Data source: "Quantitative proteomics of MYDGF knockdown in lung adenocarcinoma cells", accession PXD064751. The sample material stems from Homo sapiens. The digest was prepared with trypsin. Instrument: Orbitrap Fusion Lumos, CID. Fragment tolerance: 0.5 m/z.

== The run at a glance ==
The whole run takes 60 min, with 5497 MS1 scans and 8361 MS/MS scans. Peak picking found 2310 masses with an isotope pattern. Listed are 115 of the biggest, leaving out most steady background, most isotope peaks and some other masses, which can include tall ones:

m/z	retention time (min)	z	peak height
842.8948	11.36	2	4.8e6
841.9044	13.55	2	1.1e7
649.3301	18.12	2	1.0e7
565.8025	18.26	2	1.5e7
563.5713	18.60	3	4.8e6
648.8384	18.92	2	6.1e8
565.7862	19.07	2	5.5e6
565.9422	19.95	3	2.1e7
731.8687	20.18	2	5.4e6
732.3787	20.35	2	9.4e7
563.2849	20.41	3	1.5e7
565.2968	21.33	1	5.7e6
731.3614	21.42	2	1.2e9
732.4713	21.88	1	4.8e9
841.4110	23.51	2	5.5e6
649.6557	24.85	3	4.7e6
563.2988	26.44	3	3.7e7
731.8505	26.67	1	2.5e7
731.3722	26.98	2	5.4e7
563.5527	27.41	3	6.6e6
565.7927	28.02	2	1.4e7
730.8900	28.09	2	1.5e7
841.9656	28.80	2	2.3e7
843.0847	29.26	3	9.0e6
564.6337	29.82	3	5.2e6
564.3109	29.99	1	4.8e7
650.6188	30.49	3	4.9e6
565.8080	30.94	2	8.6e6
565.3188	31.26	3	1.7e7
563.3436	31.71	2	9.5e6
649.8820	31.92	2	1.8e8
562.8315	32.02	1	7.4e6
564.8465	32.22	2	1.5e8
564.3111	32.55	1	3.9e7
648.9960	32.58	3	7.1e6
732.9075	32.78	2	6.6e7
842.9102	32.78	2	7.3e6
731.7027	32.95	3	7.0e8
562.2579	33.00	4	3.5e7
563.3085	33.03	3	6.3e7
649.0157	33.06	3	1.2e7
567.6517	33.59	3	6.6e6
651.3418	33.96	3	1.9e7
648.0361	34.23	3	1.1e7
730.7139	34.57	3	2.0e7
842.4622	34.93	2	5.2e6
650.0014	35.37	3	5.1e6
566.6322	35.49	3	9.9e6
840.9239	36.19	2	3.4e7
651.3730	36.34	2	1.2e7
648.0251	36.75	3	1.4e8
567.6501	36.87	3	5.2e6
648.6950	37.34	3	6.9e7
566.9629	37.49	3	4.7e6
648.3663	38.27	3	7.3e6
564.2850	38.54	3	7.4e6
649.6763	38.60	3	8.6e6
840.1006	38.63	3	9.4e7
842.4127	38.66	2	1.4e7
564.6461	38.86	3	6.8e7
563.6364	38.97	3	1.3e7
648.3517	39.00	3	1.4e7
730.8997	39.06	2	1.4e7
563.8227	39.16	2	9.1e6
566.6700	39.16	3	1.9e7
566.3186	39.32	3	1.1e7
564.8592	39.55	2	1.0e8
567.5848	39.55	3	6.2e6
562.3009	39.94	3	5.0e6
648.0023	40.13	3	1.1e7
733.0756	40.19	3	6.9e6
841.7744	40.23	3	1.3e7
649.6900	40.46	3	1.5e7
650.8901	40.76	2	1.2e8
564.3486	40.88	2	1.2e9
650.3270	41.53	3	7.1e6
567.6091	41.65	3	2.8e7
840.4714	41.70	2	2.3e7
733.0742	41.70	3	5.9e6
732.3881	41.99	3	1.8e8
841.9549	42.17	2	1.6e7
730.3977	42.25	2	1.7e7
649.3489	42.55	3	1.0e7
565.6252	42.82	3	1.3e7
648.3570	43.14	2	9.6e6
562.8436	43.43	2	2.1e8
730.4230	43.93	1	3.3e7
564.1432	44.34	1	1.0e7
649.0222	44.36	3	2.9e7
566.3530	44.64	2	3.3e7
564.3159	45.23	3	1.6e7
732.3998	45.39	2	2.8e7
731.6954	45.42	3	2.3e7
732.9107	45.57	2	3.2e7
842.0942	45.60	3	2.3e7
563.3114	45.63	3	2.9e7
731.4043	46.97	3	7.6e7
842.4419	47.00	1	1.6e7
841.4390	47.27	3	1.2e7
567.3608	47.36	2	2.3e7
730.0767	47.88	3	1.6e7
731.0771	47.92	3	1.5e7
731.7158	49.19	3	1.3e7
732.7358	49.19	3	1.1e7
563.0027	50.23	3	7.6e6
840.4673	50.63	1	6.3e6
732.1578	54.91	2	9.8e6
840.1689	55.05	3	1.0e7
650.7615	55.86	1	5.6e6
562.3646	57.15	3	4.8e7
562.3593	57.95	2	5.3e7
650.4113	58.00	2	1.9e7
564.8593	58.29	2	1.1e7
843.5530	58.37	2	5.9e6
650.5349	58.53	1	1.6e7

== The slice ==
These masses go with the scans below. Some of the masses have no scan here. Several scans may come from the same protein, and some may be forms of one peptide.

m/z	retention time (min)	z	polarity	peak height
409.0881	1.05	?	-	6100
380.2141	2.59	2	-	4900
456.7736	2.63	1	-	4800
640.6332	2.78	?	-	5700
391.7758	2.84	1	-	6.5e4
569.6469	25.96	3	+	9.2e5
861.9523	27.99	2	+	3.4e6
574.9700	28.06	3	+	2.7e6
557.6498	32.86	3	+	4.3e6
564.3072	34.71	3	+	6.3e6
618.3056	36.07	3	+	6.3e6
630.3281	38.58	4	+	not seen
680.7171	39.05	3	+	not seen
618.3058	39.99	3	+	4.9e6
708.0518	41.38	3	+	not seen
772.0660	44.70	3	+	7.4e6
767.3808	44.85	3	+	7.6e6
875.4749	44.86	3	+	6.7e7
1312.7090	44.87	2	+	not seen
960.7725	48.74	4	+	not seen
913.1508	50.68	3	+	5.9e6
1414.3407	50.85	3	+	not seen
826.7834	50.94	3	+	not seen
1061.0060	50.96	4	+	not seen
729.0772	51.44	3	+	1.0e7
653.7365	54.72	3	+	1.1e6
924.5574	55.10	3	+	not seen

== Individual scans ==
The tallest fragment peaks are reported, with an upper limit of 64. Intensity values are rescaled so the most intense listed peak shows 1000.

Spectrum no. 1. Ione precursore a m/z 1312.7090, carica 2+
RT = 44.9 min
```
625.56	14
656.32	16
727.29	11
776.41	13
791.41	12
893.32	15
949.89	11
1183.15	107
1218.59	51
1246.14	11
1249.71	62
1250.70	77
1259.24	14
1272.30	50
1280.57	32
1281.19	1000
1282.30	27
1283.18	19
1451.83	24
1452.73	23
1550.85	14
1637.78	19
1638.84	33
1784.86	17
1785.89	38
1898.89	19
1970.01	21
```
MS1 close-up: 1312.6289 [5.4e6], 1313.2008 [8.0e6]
Top candidate: (ac)-M(ox)APGQLALFSVSDK(tmt)TGLVEFAR (confidence 90%)
From: Bifunctional purine biosynthesis protein ATIC (ATIC, P31939)
Explained peaks: 656.32 = b6, 727.29 = b7, 791.41 = y7, 1183.15 = y20²⁺, 1218.59 = y21²⁺, 1249.71 = y9, 1451.83 = y11, 1452.73 = y11 iso1, 1550.85 = y12

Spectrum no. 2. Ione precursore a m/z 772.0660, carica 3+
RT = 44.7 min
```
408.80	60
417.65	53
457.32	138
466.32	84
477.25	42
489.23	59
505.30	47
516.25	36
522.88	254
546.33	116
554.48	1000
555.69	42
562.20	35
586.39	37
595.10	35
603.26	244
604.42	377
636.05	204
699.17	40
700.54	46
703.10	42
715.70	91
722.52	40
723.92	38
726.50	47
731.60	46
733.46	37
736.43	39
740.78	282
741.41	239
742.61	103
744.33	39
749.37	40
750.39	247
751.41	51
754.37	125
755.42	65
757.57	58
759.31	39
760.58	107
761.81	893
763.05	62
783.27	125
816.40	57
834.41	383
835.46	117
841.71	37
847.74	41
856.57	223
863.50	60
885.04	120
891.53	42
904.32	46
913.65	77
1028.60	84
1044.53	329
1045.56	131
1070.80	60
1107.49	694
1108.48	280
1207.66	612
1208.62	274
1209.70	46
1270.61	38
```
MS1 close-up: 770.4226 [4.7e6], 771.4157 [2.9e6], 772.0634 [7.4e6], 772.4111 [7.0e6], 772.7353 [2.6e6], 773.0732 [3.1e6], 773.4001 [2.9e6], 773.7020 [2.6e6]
Top candidate: (tmt)-GLGEFTPLYPM(ox)LFGGGQER (confidence 99%)
From: Selenocysteine lyase (SCLY, Q96I15)
Explained peaks: 457.32 = b3, 466.32 = b7²⁺, 489.23 = y4, 522.88 = b8²⁺, 546.33 = y5, 554.48 = y10²⁺, 586.39 = b4, 603.26 = y6, 604.42 = b9²⁺, 636.05 = y11²⁺, 726.50 = b11²⁺, 733.46 = b5, 740.78 = y13²⁺, 750.39 = y7, 751.41 = y7 iso1, 816.40 = b6-H2O, 834.41 = b6, 835.46 = b6 iso1, 856.57 = b13²⁺, 863.50 = y8, 885.04 = b14²⁺, 1044.53 = b8, 1045.56 = b8 iso1, 1107.49 = y10, 1108.48 = y10 iso1, 1207.66 = b9, 1208.62 = b9 iso1, 1270.61 = y11

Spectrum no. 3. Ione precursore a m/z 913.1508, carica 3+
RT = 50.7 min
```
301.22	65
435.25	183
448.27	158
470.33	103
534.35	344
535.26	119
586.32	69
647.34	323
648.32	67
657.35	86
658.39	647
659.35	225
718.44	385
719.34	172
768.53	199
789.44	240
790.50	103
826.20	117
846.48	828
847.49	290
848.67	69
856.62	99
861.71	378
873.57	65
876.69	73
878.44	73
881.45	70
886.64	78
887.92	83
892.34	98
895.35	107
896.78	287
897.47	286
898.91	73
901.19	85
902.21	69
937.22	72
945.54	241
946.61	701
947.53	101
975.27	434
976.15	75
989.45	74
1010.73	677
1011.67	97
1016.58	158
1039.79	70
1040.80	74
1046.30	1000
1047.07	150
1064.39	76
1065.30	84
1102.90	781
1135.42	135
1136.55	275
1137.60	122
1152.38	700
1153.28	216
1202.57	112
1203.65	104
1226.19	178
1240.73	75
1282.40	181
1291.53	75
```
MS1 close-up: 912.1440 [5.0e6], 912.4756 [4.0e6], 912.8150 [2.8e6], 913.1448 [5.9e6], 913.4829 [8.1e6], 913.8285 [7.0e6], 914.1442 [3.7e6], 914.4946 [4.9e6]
Top candidate: (tmt)-AFPLPM(ox)SFGQDVDAAVGAALVM(ox)LR (confidence 99%)
From: Sedoheptulokinase (SHPK, Q9UHJ6)
Explained peaks: 301.22 = b1, 435.25 = y3, 448.27 = b2, 534.35 = y4, 535.26 = y4 iso1, 647.34 = y5, 648.32 = y5 iso1, 658.39 = b4, 659.35 = b4 iso1, 718.44 = y6, 719.34 = y6 iso1, 768.53 = b12²⁺, 789.44 = y7, 790.50 = y7 iso1, 826.20 = b13²⁺, 846.48 = y8, 847.49 = y8 iso1, 861.71 = b14²⁺, 887.92 = b15-H2O²⁺, 896.78 = b15²⁺, 945.54 = y9, 946.61 = b16²⁺, 975.27 = b17²⁺, 989.45 = b7, 1010.73 = b18²⁺, 1016.58 = y10, 1040.80 = y20²⁺, 1046.30 = b19²⁺, 1102.90 = b20²⁺, 1136.55 = b8, 1137.60 = b8 iso1, 1152.38 = b21²⁺, 1202.57 = y12, 1203.65 = y12 iso1, 1282.40 = b23²⁺

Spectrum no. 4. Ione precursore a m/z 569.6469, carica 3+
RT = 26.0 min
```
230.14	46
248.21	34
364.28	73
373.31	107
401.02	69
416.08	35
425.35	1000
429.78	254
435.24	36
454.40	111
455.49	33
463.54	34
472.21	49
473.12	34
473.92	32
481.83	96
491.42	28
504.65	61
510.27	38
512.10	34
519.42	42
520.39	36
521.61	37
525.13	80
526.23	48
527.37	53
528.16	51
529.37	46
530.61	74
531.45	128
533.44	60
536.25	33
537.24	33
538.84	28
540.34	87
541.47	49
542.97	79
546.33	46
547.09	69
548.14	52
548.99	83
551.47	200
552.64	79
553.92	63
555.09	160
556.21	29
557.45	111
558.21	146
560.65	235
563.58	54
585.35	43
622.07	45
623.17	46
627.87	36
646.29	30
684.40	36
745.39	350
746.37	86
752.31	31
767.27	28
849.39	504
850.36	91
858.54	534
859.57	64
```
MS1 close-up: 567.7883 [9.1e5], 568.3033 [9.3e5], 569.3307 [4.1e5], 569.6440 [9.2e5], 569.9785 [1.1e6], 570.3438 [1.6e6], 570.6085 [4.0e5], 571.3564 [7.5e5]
Top candidate: (tmt)-VESTVIPESTIM(ox)R (confidence 99%)
From: A-kinase anchor protein 9 (AKAP9, Q99996)
Explained peaks: 373.31 = b5²⁺, 425.35 = y7²⁺, 429.78 = b6²⁺, 435.24 = y3, 481.83 = y8²⁺, 531.45 = y9²⁺, 536.25 = y4, 623.17 = y5, 646.29 = b4, 745.39 = b5, 746.37 = b5 iso1, 752.31 = y6, 849.39 = y7, 850.36 = y7 iso1, 858.54 = b6, 859.57 = b6 iso1

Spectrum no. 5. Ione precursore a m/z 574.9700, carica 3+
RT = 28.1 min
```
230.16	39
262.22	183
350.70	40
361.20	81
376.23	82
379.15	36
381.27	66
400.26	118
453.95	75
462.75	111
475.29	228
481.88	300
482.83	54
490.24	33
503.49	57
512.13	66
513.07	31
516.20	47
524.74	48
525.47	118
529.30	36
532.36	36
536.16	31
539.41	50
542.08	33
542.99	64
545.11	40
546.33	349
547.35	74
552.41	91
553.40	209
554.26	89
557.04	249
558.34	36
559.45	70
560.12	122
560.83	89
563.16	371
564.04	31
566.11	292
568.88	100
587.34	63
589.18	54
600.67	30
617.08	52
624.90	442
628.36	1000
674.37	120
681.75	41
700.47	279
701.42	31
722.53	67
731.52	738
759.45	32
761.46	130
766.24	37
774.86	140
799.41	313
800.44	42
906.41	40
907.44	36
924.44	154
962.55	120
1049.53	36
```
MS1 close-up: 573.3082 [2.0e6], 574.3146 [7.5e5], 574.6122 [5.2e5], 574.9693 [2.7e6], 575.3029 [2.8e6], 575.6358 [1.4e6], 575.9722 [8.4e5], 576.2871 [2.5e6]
Top candidate: (tmt)-DIELVM(diox)SQANVSR (confidence 90%)
From: Nascent polypeptide-associated complex subunit alpha (NACA, Q13765)
Explained peaks: 262.22 = y2, 361.20 = y3, 381.27 = y7²⁺, 400.26 = b5²⁺, 462.75 = y8²⁺, 475.29 = y4, 481.88 = b6²⁺, 525.47 = b7²⁺, 529.30 = y5-NH3, 546.33 = y5, 547.35 = y5 iso1, 559.45 = a3, 568.88 = y10²⁺, 587.34 = b3, 624.90 = b9²⁺, 674.37 = y6, 700.47 = b4, 701.42 = b4 iso1, 731.52 = b11²⁺, 761.46 = y7, 774.86 = b12²⁺, 799.41 = b5, 800.44 = b5 iso1, 906.41 = y8-H2O, 924.44 = y8, 962.55 = b6, 1049.53 = b7

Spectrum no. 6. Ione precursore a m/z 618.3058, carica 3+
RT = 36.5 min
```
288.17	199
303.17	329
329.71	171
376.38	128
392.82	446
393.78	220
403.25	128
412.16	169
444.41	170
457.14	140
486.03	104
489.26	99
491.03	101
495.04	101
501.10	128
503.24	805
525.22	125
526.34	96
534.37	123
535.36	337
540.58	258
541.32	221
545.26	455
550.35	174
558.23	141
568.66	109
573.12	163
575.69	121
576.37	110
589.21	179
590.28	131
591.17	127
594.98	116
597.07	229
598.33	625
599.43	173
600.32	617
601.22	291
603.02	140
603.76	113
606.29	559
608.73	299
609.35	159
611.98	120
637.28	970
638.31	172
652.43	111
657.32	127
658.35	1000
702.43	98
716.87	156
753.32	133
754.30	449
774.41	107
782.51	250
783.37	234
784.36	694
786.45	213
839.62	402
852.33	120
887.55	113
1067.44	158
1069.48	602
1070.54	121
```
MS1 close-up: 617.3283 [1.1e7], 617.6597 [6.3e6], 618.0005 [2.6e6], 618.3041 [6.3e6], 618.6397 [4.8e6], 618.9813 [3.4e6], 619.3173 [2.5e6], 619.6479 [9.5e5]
Top candidate: (tmt)-DSLLQD(-h2o)GEFSM(ox)DLR (confidence 75%) or (tmt)-DSLLQDGE(-h2o)FSM(ox)DLR (confidence 15%)
The doubt is over which residue is modified.
From: Profilin-1 (PFN1, P07737)
Explained peaks (best match): 288.17 = y2, 392.82 = y6²⁺, 403.25 = y3, 457.14 = y7²⁺, 486.03 = y8²⁺, 534.37 = y9²⁺, 535.36 = b8²⁺, 545.26 = b3, 550.35 = y4, 598.33 = y10²⁺, 608.73 = b9²⁺, 637.28 = y5, 638.31 = y5 iso1, 652.43 = b10²⁺, 658.35 = b4, 784.36 = y6, 786.45 = b5, 839.62 = b13²⁺, 1067.44 = y9, 1069.48 = b8, 1070.54 = b8 iso1

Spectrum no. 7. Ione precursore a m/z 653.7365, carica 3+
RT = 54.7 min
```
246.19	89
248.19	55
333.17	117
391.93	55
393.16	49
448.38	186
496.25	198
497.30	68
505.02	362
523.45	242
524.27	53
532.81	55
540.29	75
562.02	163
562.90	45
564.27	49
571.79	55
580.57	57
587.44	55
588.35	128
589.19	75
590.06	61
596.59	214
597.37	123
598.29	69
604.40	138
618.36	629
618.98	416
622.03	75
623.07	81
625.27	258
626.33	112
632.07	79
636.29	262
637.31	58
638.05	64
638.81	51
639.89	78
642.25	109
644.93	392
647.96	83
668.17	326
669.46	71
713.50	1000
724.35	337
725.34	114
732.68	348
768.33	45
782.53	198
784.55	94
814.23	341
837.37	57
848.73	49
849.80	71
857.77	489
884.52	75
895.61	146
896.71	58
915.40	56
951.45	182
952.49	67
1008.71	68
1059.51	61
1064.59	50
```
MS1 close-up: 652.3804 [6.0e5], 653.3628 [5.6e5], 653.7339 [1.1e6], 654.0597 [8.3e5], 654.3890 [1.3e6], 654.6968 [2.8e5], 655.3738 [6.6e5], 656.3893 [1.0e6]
Top candidate: (tmt)-VLGLGLLINLVEYSAR (confidence 99%)
From: Wings apart-like protein homolog (WAPL, Q7Z5K2)
Explained peaks: 246.19 = y2, 333.17 = y3, 448.38 = b7²⁺, 496.25 = y4, 497.30 = y4 iso1, 505.02 = b8²⁺, 532.81 = y9²⁺, 562.02 = b9²⁺, 618.36 = b10²⁺, 625.27 = y5, 626.33 = y5 iso1, 647.96 = p-H2O³⁺, 668.17 = b11²⁺, 669.46 = b5, 724.35 = y6, 725.34 = y6 iso1, 732.68 = b12²⁺, 782.53 = b6, 814.23 = b13²⁺, 837.37 = y7, 857.77 = b14²⁺, 895.61 = b7, 896.71 = b7 iso1, 951.45 = y8, 952.49 = y8 iso1, 1008.71 = b8, 1064.59 = y9

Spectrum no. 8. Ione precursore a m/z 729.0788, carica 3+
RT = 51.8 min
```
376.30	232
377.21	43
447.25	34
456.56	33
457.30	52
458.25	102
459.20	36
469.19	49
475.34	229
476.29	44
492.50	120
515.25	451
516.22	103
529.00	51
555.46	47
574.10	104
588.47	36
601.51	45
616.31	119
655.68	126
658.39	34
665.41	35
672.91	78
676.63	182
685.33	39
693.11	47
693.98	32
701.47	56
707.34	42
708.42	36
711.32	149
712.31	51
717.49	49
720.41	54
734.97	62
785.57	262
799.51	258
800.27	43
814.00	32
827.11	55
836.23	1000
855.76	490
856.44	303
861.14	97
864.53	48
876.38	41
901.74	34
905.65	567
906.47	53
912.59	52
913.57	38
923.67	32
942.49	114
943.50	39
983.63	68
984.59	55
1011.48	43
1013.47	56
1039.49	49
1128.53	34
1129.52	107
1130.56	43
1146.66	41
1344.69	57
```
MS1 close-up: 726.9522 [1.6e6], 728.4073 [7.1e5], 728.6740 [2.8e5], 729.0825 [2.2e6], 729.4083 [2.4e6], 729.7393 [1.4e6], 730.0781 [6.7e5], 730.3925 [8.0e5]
Top candidate: (tmt)-VLLPFIAYYM(ox)ITGPWR (confidence 99%)
From: General transcription factor 3C polypeptide 5 (GTF3C5, Q9Y5Q8)
Explained peaks: 458.25 = y3, 459.20 = y3 iso1, 492.50 = b7²⁺, 515.25 = y4, 516.22 = y4 iso1, 555.46 = b3, 574.10 = b8²⁺, 616.31 = y5, 655.68 = b9²⁺, 711.32 = y6-H2O, 712.31 = y6-H2O iso1, 785.57 = b11²⁺, 799.51 = b5, 836.23 = b12²⁺, 855.76 = b13-H2O²⁺, 876.38 = y7, 912.59 = b6, 913.57 = b6 iso1, 983.63 = b7, 1039.49 = y8, 1146.66 = b8

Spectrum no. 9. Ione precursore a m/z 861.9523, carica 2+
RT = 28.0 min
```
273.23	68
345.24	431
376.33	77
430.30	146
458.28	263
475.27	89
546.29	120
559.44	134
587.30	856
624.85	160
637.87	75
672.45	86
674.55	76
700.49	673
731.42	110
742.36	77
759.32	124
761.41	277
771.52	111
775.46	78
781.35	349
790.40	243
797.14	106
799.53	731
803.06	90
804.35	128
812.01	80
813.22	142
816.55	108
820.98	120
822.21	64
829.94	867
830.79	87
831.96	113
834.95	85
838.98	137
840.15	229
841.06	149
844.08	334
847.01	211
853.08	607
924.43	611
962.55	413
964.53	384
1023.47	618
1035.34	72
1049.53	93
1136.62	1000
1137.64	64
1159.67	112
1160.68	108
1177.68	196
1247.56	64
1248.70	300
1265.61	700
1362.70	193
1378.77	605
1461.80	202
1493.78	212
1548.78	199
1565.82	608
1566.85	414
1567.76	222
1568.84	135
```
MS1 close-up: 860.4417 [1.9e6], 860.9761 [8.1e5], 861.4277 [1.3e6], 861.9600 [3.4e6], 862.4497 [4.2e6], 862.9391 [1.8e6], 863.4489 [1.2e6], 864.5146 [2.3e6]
Same neutral mass as scan 5, at another charge and at about the same time. Recurring here: scan 5's b5, b6, b7, y4, y5, y6, y7 and y8.
Top candidate: (tmt)-DIELVM(diox)SQANVSR (confidence 90%)
From: Nascent polypeptide-associated complex subunit alpha (NACA, Q13765)
Explained peaks: 345.24 = b1, 430.30 = a2, 458.28 = b2, 475.27 = y4, 546.29 = y5, 559.44 = a3, 587.30 = b3, 672.45 = a4, 674.55 = y6, 700.49 = b4, 761.41 = y7, 771.52 = a5, 799.53 = b5, 853.08 = p-H2O²⁺, 924.43 = y8, 962.55 = b6, 1023.47 = y9, 1049.53 = b7, 1136.62 = y10, 1137.64 = y10 iso1, 1159.67 = b8-H2O, 1177.68 = b8, 1247.56 = y11-H2O, 1248.70 = b9, 1265.61 = y11, 1362.70 = b10, 1378.77 = y12, 1461.80 = b11, 1548.78 = b12

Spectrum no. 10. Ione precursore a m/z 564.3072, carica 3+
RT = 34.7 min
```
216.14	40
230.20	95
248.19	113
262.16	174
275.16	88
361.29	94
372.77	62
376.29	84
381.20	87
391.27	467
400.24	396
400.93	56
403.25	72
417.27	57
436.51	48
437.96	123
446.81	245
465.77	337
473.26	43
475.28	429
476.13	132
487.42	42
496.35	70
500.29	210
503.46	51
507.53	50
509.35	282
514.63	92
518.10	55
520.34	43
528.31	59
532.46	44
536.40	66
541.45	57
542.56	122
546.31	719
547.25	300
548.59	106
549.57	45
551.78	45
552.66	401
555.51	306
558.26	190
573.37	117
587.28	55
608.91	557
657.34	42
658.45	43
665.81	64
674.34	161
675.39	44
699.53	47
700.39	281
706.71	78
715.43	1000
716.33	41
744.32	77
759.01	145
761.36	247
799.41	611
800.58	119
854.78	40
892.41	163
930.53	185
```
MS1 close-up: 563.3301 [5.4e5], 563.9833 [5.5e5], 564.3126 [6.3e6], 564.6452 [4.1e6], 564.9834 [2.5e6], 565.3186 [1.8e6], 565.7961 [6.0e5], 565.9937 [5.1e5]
Against scan 5, the neutral mass is about 31.99 Da lighter. Shared peaks include scan 5's b5²⁺, y2, y3, y4, y5, y6, y7 and y7²⁺. Moved by the same mass, divided by the ion's charge: scan 5's b6 to 930.53, b6²⁺ to 465.77, b7²⁺ to 509.35, b9²⁺ to 608.91, b11²⁺ to 715.43.
Top candidate: (tmt)-DIELVMSQANVSR (confidence 99%)
From: Nascent polypeptide-associated complex subunit alpha (NACA, Q13765)
Explained peaks: 262.16 = y2, 361.29 = y3, 381.20 = y7²⁺, 400.24 = b5²⁺, 446.81 = y8²⁺, 465.77 = b6²⁺, 475.28 = y4, 476.13 = y4 iso1, 496.35 = y9²⁺, 500.29 = b7-H2O²⁺, 509.35 = b7²⁺, 528.31 = y5-H2O, 546.31 = y5, 547.25 = y5 iso1, 552.66 = y10²⁺, 558.26 = p-H2O³⁺, 573.37 = b8²⁺, 587.28 = b3, 608.91 = b9²⁺, 674.34 = y6, 675.39 = y6 iso1, 700.39 = b4, 715.43 = b11²⁺, 744.32 = y7-NH3, 759.01 = b12²⁺, 761.36 = y7, 799.41 = b5, 800.58 = b5 iso1, 892.41 = y8, 930.53 = b6

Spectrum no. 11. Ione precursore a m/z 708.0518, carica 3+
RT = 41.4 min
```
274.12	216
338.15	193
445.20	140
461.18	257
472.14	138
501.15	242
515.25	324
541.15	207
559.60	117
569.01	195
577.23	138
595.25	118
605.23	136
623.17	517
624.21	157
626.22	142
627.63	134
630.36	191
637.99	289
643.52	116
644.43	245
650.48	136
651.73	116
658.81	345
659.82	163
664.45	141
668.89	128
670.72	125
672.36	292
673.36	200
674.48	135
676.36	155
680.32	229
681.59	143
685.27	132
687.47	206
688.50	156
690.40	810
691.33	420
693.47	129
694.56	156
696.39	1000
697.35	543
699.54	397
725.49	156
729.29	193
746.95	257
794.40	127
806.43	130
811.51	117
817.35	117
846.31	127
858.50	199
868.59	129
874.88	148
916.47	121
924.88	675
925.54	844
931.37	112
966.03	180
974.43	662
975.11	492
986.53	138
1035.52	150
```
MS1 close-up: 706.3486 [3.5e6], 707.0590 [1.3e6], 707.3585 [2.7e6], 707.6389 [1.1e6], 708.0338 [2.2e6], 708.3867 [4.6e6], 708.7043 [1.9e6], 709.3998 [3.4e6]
Top candidate: (tmt)-TGLFSATQTQEVENLVR (confidence 90%)
From: ATP-dependent RNA helicase DDX55 (DDX55, Q8NHQ9)
Explained peaks: 274.12 = y2, 501.15 = y4 or b3, 569.01 = b9²⁺, 630.36 = y5, 658.81 = y11²⁺, 694.56 = y12²⁺, 729.29 = y6, 746.95 = b12²⁺, 806.43 = b6, 811.51 = y14²⁺ or b13²⁺, 858.50 = y7, 868.59 = b14²⁺, 924.88 = b15²⁺, 974.43 = b16²⁺, 986.53 = y8, 1035.52 = b8

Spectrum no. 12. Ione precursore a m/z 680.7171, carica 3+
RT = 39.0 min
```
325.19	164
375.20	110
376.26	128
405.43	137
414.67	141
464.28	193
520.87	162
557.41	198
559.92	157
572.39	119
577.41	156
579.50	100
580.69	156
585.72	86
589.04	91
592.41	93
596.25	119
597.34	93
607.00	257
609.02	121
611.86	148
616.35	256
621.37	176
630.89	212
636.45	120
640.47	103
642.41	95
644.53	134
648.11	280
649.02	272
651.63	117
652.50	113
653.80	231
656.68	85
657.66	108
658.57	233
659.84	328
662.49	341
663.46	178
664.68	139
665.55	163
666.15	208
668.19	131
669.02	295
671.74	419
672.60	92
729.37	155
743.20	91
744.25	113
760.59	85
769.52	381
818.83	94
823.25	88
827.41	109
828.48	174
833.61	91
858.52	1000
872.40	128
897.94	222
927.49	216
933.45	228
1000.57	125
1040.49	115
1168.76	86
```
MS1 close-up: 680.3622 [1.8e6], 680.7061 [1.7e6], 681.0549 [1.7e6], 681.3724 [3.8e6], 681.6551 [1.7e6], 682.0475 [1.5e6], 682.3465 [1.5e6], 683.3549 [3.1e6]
Top candidate: (tmt)-EQEIVVLQQQLQEAR (confidence 99%)
From: Centrosome-associated protein CEP250 (CEP250, Q9BV73)
Explained peaks: 375.20 = y3, 520.87 = b7²⁺, 557.41 = y9²⁺, 607.00 = y10²⁺, 616.35 = y5 or b3, 656.68 = y11²⁺, 729.37 = b4, 744.25 = y6, 769.52 = b11²⁺, 828.48 = b5, 833.61 = b12²⁺, 872.40 = y7, 897.94 = b13²⁺, 927.49 = b6, 933.45 = b14²⁺, 1000.57 = y8, 1040.49 = b7, 1168.76 = b8

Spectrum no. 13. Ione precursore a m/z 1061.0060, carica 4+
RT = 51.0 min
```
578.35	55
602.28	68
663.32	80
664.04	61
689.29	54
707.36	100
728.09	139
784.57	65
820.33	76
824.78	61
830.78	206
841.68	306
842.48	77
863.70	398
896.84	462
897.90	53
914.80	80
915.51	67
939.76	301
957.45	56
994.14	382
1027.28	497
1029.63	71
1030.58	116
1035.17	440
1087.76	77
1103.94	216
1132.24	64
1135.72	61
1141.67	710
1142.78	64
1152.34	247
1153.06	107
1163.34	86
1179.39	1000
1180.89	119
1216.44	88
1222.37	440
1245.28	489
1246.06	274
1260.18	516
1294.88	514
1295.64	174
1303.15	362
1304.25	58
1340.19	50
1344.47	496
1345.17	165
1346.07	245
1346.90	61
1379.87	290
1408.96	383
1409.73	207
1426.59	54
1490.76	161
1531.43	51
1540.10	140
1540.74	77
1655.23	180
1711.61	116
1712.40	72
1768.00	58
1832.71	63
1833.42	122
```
Top candidate: (tmt)-ELYDFAK(tmt)ENIM(ox)DDDEGEVVEYVDDLLELEETS (confidence 99%)
From: Cartilage-associated protein (CRTAP, O75718)
Explained peaks: 578.35 = y5, 663.32 = b7²⁺, 689.29 = y6-H2O, 707.36 = y6, 728.09 = b8²⁺, 820.33 = y7, 841.68 = b10²⁺, 914.80 = b11²⁺, 915.51 = y8-H2O, 1087.76 = b14²⁺, 1152.34 = b15²⁺, 1163.34 = y10, 1180.89 = b16²⁺, 1245.28 = b17²⁺, 1294.88 = b18²⁺, 1344.47 = b19²⁺, 1408.96 = b20²⁺, 1540.10 = b22²⁺, 1540.74 = a9, 1655.23 = b24²⁺, 1711.61 = b25²⁺, 1768.00 = b26²⁺, 1832.71 = b27²⁺

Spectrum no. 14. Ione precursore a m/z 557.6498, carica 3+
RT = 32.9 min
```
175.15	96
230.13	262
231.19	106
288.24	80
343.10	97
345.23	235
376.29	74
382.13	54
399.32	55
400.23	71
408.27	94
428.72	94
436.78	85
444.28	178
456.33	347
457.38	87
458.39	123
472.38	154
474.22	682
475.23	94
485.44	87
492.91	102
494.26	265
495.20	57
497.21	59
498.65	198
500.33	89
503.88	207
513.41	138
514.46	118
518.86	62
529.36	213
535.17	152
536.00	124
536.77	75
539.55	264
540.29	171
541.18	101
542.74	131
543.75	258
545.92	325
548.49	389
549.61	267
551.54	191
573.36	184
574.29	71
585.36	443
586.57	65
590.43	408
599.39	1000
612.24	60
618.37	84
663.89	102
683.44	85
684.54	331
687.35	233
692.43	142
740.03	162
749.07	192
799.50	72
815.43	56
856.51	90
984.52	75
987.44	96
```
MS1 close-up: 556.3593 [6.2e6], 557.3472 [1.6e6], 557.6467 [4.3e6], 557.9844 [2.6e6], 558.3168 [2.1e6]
Top candidate: (tmt)-LIEVN(deam)GQNVEGLR (confidence 99%)
From: Na(+)/H(+) exchange regulatory cofactor NHE-RF2 (NHERF2, Q15599)
Explained peaks: 175.15 = y1, 288.24 = y2, 345.23 = y3, 399.32 = y7-H2O²⁺, 408.27 = y7²⁺, 428.72 = b6²⁺, 436.78 = y8²⁺, 456.33 = b2, 457.38 = b2 iso1, 474.22 = y4, 475.23 = y4 iso1, 492.91 = b7²⁺, 494.26 = y9²⁺, 543.75 = y10²⁺, 573.36 = y5, 574.29 = y5 iso1, 585.36 = b3, 590.43 = b9-H2O²⁺, 599.39 = b9²⁺, 663.89 = b10²⁺, 683.44 = b11-H2O²⁺, 684.54 = b4, 687.35 = y6, 692.43 = b11²⁺, 740.03 = b12-H2O²⁺, 749.07 = b12²⁺, 799.50 = b5, 815.43 = y7, 856.51 = b6, 984.52 = b7, 987.44 = y9

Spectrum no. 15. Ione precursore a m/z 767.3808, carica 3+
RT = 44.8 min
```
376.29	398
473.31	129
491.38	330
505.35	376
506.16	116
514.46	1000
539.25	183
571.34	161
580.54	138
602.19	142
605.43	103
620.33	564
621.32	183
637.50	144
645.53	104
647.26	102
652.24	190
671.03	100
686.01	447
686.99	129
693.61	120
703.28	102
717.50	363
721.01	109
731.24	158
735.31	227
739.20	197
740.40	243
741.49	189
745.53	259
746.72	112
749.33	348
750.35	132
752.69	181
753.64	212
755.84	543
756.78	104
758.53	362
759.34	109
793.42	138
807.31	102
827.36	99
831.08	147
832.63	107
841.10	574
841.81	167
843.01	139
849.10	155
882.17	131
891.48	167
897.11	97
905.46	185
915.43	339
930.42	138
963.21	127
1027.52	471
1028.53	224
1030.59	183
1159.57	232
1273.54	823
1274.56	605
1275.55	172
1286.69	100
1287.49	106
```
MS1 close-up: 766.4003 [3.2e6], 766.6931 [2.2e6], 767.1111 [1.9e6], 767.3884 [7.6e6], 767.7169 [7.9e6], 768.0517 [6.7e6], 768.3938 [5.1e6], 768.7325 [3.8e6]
Top candidate: (tmt)-IDFYFDENPYFEN(deam)K(tmt) (confidence 99%)
From: Protein SET (SET, Q01105) (or a close relative)
Explained peaks: 376.29 = y1, 473.31 = y2-H2O, 491.38 = y2, 514.46 = y6²⁺, 571.34 = y7²⁺ or b7-H2O²⁺, 580.54 = b7²⁺, 605.43 = b3, 620.33 = y3, 621.32 = y3 iso1, 637.50 = b8²⁺, 686.01 = b9²⁺, 693.61 = y9²⁺, 740.40 = a4, 758.53 = b10-H2O²⁺, 841.10 = b11²⁺, 905.46 = b12²⁺, 915.43 = b5, 930.42 = y5, 963.21 = b13²⁺, 1027.52 = y6, 1028.53 = y6 iso1, 1030.59 = b6, 1159.57 = b7, 1273.54 = b8, 1274.56 = b8 iso1

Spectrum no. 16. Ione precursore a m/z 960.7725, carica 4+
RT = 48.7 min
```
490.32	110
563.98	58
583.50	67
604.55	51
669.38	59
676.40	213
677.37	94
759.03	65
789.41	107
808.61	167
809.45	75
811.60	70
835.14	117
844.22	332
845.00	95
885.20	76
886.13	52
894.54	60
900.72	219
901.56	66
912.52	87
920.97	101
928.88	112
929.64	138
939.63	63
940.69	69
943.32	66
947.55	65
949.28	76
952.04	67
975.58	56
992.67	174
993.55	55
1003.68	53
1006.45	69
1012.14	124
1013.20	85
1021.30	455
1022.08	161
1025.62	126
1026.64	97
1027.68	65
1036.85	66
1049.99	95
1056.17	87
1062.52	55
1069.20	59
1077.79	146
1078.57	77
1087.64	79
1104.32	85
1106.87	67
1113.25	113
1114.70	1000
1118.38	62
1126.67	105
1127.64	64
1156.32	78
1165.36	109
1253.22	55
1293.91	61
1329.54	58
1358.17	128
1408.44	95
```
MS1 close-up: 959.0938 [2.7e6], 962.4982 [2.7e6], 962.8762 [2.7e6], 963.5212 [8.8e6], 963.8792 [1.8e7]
Top candidate: (tmt)-VILNAATLTGAM(ox)DVALGSGATGVFTNSSWLWNK(tmt) (confidence 99%)
From: Cytosol aminopeptidase (LAP3, P28838)
Explained peaks: 490.32 = y2, 669.38 = b4, 676.40 = y3, 677.37 = y3 iso1, 789.41 = y4, 808.61 = b14²⁺, 811.60 = b6, 844.22 = b15²⁺, 894.54 = b7-H2O, 900.72 = b16²⁺, 912.52 = b7, 928.88 = b17²⁺, 975.58 = y5, 992.67 = y16²⁺, 1012.14 = y17-H2O²⁺, 1021.30 = y17²⁺, 1025.62 = b8, 1026.64 = b8 iso1, 1062.52 = y6, 1077.79 = y18²⁺, 1113.25 = y19²⁺, 1126.67 = b9, 1127.64 = b9 iso1, 1165.36 = b23²⁺, 1358.17 = y24²⁺, 1408.44 = y25²⁺

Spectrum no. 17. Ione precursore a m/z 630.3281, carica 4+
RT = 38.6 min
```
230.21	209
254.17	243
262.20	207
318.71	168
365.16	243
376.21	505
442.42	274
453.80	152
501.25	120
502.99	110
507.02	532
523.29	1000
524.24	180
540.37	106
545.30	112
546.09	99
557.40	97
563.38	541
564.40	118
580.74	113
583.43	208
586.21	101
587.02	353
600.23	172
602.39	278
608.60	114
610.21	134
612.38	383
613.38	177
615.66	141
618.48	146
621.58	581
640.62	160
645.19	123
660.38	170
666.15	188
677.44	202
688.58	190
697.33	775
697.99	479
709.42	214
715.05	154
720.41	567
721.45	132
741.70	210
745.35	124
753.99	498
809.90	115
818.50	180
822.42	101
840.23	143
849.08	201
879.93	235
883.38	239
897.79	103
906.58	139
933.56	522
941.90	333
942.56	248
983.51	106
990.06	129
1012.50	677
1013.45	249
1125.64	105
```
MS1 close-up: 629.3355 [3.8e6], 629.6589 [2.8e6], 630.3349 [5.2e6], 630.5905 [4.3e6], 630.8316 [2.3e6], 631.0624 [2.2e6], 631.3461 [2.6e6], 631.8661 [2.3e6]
Top candidate: (tmt)-YVEVYEINNEDVDALM(ox)K(tmt) (confidence 99%)
From: G-rich sequence factor 1 (GRSF1, Q12849)
Explained peaks: 262.20 = y2²⁺, 318.71 = y3²⁺, 365.16 = a1, 376.21 = y1, 523.29 = y2, 524.24 = y2 iso1, 563.38 = b7²⁺, 583.43 = y8²⁺, 640.62 = y9²⁺, 677.44 = b9²⁺, 697.33 = y10²⁺, 720.41 = b4, 721.45 = b4 iso1, 753.99 = y11²⁺, 818.50 = y12²⁺, 822.42 = y5, 849.08 = b12²⁺, 883.38 = b5, 906.58 = b13²⁺, 941.90 = b14²⁺, 1012.50 = b6, 1013.45 = b6 iso1, 1125.64 = b7

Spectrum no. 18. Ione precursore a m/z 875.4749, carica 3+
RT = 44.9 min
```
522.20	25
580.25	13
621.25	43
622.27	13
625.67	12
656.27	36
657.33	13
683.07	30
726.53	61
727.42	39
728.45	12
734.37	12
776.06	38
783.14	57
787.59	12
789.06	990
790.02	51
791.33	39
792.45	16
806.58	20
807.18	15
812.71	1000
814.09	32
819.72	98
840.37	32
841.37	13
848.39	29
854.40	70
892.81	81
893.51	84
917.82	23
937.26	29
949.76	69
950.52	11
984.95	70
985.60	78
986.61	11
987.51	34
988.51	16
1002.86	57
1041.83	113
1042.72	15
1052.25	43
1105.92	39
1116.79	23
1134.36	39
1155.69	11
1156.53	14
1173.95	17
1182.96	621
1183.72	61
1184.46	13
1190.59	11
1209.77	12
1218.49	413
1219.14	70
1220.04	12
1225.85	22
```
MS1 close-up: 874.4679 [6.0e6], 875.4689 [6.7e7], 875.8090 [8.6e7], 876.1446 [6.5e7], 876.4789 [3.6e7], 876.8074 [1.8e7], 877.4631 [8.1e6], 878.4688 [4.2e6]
Same neutral mass as scan 1, at another charge and at about the same time. Shared peaks include that scan's b6, y7, y20²⁺ and y21²⁺.
Top candidate: (ac)-M(ox)APGQLALFSVSDK(tmt)TGLVEFAR (confidence 99%)
From: Bifunctional purine biosynthesis protein ATIC (ATIC, P31939)
Explained peaks: 522.20 = y4, 621.25 = y5, 622.27 = y5 iso1, 656.27 = b6, 657.33 = b6 iso1, 683.07 = y10²⁺, 726.53 = y11²⁺, 776.06 = y12²⁺, 789.06 = y20³⁺, 791.33 = y7, 792.45 = y7 iso1, 812.71 = y21³⁺, 819.72 = y13²⁺, 840.37 = b8, 841.37 = b8 iso1, 892.81 = y14²⁺ or y8, 949.76 = y15²⁺, 987.51 = b9, 988.51 = b9 iso1, 1041.83 = y17²⁺, 1052.25 = b18²⁺, 1105.92 = y18²⁺, 1116.79 = b19²⁺, 1134.36 = y19²⁺, 1182.96 = y20²⁺, 1218.49 = y21²⁺, 1225.85 = b21²⁺

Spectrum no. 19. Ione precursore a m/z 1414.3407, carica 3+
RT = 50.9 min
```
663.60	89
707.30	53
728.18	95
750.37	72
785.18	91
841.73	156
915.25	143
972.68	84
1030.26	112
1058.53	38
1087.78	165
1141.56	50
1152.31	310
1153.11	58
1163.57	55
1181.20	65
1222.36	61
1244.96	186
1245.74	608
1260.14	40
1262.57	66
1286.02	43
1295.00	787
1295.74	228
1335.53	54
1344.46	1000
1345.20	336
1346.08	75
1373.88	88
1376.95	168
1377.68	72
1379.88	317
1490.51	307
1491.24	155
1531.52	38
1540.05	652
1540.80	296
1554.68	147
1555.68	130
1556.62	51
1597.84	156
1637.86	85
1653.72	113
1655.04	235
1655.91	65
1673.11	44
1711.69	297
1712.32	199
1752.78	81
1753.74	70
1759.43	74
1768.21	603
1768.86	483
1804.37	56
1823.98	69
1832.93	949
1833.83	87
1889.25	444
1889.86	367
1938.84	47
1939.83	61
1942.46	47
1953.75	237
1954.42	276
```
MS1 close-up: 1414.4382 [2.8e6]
Same neutral mass as scan 13, at another charge and at about the same time. Shared peaks include that scan's b18²⁺, b19²⁺, b22²⁺, b24²⁺, b25²⁺, b26²⁺, y6 and y10.
Top candidate: (tmt)-ELYDFAK(tmt)ENIM(ox)DDDEGEVVEYVDDLLELEETS (confidence 99%)
From: Cartilage-associated protein (CRTAP, O75718)
Explained peaks: 663.60 = b7²⁺, 707.30 = y6, 728.18 = b8²⁺, 750.37 = b4, 785.18 = b9²⁺, 841.73 = b10²⁺, 915.25 = b11²⁺, 972.68 = b12²⁺, 1030.26 = b13²⁺, 1087.78 = b14²⁺, 1152.31 = b15²⁺, 1163.57 = y10, 1244.96 = b17²⁺, 1262.57 = y11, 1295.00 = b18²⁺, 1344.46 = b19²⁺, 1490.51 = b21²⁺, 1540.05 = b22²⁺, 1554.68 = y13, 1555.68 = y13 iso1, 1653.72 = y14, 1655.04 = b24²⁺, 1673.11 = y27²⁺, 1711.69 = b25²⁺, 1752.78 = y15, 1753.74 = y15 iso1, 1768.21 = b26²⁺, 1889.25 = b28²⁺, 1938.84 = y17, 1939.83 = y17 iso1, 1953.75 = b29²⁺

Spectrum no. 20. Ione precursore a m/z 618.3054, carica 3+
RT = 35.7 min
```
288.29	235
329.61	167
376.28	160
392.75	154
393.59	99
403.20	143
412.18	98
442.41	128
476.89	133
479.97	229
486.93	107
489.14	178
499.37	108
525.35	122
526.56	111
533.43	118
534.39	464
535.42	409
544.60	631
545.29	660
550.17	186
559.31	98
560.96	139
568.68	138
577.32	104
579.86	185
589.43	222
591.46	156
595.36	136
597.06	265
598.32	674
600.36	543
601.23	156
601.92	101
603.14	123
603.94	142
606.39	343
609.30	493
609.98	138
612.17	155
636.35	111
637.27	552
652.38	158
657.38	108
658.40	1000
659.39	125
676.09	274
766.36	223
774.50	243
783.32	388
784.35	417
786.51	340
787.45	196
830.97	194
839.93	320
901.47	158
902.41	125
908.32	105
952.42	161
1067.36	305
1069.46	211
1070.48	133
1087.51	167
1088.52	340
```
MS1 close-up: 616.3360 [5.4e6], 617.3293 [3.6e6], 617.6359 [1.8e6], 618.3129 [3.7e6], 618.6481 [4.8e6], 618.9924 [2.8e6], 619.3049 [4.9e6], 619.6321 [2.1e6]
Top candidate: (tmt)-DSLLQDGE(-h2o)FSM(ox)DLR (confidence 85%) or (tmt)-DSLLQD(-h2o)GEFSM(ox)DLR (confidence 5%)
The doubt is over which residue is modified.
From: Profilin-1 (PFN1, P07737)
Explained peaks (best match): 288.29 = y2, 392.75 = y6²⁺, 403.20 = y3, 476.89 = y8²⁺, 479.97 = b7²⁺, 534.39 = y9²⁺, 545.29 = b3, 550.17 = y4, 598.32 = y10²⁺, 609.30 = b9²⁺, 637.27 = y5, 652.38 = b10²⁺, 658.40 = b4, 659.39 = b4 iso1, 766.36 = y6-H2O, 774.50 = b12-H2O²⁺, 783.32 = b12²⁺, 784.35 = y6, 786.51 = b5, 787.45 = b5 iso1, 830.97 = b13-H2O²⁺, 839.93 = b13²⁺, 901.47 = b6, 952.42 = y8, 1067.36 = y9, 1069.46 = b8, 1070.48 = b8 iso1

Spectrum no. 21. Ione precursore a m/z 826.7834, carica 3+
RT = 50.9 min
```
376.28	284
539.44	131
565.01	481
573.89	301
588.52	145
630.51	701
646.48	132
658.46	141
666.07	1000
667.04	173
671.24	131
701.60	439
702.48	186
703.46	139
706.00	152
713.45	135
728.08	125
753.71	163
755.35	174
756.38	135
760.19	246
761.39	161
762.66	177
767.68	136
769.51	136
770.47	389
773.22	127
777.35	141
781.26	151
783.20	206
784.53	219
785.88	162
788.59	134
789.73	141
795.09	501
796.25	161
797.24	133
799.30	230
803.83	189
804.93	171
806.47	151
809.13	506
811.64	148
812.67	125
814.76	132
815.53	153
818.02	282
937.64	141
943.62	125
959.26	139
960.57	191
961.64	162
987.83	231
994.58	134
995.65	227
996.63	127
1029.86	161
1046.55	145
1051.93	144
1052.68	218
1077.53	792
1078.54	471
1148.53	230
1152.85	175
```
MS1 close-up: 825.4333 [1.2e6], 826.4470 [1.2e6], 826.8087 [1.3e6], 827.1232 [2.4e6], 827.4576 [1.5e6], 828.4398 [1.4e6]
Top candidate: (tmt)-AQM(ox)ALWTVLAAPLLM(diox)STDLR (confidence 35%)
From: Alpha-N-acetylgalactosaminidase (NAGA, P17050), if the peptide is right
Explained peaks: 539.44 = y9²⁺, 573.89 = b8²⁺, 666.07 = b10²⁺, 701.60 = b11²⁺, 806.47 = b13²⁺, 1077.53 = y9, 1078.54 = y9 iso1, 1148.53 = y10, 1152.85 = b19²⁺

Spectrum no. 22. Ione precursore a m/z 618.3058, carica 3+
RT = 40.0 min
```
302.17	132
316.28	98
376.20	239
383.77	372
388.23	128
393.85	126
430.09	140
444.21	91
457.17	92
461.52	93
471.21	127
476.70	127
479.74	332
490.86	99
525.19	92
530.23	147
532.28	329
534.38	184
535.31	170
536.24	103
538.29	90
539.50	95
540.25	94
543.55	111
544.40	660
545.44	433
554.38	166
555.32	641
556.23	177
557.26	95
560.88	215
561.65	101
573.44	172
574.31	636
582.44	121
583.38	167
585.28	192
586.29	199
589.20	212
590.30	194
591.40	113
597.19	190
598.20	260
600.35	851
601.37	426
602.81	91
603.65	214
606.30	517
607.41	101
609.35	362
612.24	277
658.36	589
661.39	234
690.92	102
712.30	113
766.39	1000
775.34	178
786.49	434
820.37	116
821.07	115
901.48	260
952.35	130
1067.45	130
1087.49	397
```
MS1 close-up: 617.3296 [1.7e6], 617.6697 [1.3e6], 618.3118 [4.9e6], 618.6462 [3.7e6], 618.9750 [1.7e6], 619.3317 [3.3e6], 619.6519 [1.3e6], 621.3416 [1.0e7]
Top candidate: (tmt)-DSLLQDGEFSM(ox)D(-h2o)LR (confidence 35%)
From: Profilin-1 (PFN1, P07737), if the peptide is right
Explained peaks: 383.77 = y6²⁺, 476.70 = y8²⁺, 479.74 = b7²⁺, 532.28 = y4, 534.38 = y9²⁺, 544.40 = b8²⁺, 598.20 = y10²⁺, 658.36 = b4, 661.39 = b10²⁺, 766.39 = y6, 786.49 = b5, 901.48 = b6, 952.35 = y8, 1067.45 = y9, 1087.49 = b8

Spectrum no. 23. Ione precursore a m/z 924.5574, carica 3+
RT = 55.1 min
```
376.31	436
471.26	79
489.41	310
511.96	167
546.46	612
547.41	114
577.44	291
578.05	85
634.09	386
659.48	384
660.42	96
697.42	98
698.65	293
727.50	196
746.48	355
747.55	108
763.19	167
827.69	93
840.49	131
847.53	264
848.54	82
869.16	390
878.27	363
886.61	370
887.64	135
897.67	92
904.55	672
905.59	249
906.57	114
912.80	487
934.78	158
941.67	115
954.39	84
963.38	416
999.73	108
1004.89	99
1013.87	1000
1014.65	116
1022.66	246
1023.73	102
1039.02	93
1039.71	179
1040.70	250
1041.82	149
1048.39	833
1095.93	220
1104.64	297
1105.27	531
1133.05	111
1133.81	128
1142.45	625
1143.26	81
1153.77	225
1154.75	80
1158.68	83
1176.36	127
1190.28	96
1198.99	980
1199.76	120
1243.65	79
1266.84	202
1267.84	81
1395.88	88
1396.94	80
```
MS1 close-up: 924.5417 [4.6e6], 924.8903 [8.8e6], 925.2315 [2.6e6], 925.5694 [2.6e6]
Top candidate: (tmt)-DVALVLTVLLEEETLGTSLGLK(tmt) (confidence 99%)
From: Torsin-1A-interacting protein 1 (TOR1AIP1, Q5JTV8)
Explained peaks: 376.31 = y1, 489.41 = y2, 546.46 = y3, 547.41 = y3 iso1, 634.09 = b10²⁺, 659.48 = y4, 660.42 = y4 iso1, 698.65 = b11²⁺, 727.50 = b5, 746.48 = y5, 747.55 = y5 iso1, 763.19 = b12²⁺, 827.69 = b13²⁺, 840.49 = b6, 847.53 = y6, 848.54 = y6 iso1, 869.16 = b14-H2O²⁺, 878.27 = b14²⁺, 886.61 = y7-H2O, 887.64 = y7-H2O iso1, 904.55 = y7, 905.59 = y7 iso1, 934.78 = b15²⁺, 941.67 = b7, 963.38 = b16²⁺, 999.73 = y8-H2O, 1013.87 = b17²⁺, 1022.66 = b8-H2O, 1023.73 = b8-H2O iso1, 1040.70 = b8, 1041.82 = b8 iso1, 1048.39 = b18-H2O²⁺, 1104.64 = b19-H2O²⁺, 1142.45 = b20²⁺, 1153.77 = b9, 1154.75 = b9 iso1, 1198.99 = b21²⁺, 1266.84 = b10, 1267.84 = b10 iso1, 1395.88 = b11, 1396.94 = b11 iso1

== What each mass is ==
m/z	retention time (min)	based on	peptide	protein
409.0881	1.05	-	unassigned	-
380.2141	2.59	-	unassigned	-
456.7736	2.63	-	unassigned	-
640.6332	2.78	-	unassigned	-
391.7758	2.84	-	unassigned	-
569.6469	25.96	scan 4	(tmt)-VESTVIPESTIM(ox)R	AKAP9
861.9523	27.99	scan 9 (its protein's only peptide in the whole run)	(tmt)-DIELVM(diox)SQANVSR	NACA (rests on one peptide)
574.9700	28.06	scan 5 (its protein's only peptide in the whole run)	(tmt)-DIELVM(diox)SQANVSR	NACA (rests on one peptide)
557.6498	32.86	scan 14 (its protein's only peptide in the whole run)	(tmt)-LIEVN(deam)GQNVEGLR	NHERF2 (rests on one peptide)
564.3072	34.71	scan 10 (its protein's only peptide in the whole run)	(tmt)-DIELVMSQANVSR	NACA (rests on one peptide)
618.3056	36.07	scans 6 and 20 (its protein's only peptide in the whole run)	(tmt)-DSLLQDGE(-h2o)FSM(ox)DLR (site uncertain)	PFN1 (rests on one peptide)
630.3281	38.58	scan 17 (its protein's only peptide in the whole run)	(tmt)-YVEVYEINNEDVDALM(ox)K(tmt)	GRSF1 (rests on one peptide)
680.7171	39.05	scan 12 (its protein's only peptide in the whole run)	(tmt)-EQEIVVLQQQLQEAR	CEP250 (rests on one peptide)
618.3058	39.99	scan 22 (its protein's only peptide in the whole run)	(tmt)-DSLLQDGEFSM(ox)D(-h2o)LR (only a guess)	PFN1, if the peptide is right (rests on one peptide)
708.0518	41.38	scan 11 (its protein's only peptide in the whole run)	(tmt)-TGLFSATQTQEVENLVR	DDX55 (rests on one peptide)
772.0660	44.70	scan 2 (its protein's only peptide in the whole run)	(tmt)-GLGEFTPLYPM(ox)LFGGGQER	SCLY (rests on one peptide)
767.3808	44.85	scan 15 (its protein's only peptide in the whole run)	(tmt)-IDFYFDENPYFEN(deam)K(tmt)	SET (or a close relative) (rests on one peptide)
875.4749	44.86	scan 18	(ac)-M(ox)APGQLALFSVSDK(tmt)TGLVEFAR	ATIC
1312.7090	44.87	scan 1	(ac)-M(ox)APGQLALFSVSDK(tmt)TGLVEFAR	ATIC
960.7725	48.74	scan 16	(tmt)-VILNAATLTGAM(ox)DVALGSGATGVFTNSSWLWNK(tmt)	LAP3
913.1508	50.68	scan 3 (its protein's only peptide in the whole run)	(tmt)-AFPLPM(ox)SFGQDVDAAVGAALVM(ox)LR	SHPK (rests on one peptide)
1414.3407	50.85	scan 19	(tmt)-ELYDFAK(tmt)ENIM(ox)DDDEGEVVEYVDDLLELEETS	CRTAP
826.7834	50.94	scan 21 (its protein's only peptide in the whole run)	(tmt)-AQM(ox)ALWTVLAAPLLM(diox)STDLR (only a guess)	NAGA, if the peptide is right (rests on one peptide)
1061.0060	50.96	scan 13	(tmt)-ELYDFAK(tmt)ENIM(ox)DDDEGEVVEYVDDLLELEETS	CRTAP
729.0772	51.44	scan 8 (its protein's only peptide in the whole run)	(tmt)-VLLPFIAYYM(ox)ITGPWR	GTF3C5 (rests on one peptide)
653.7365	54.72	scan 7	(tmt)-VLGLGLLINLVEYSAR	WAPL
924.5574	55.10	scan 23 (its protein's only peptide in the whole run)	(tmt)-DVALVLTVLLEEETLGTSLGLK(tmt)	TOR1AIP1 (rests on one peptide)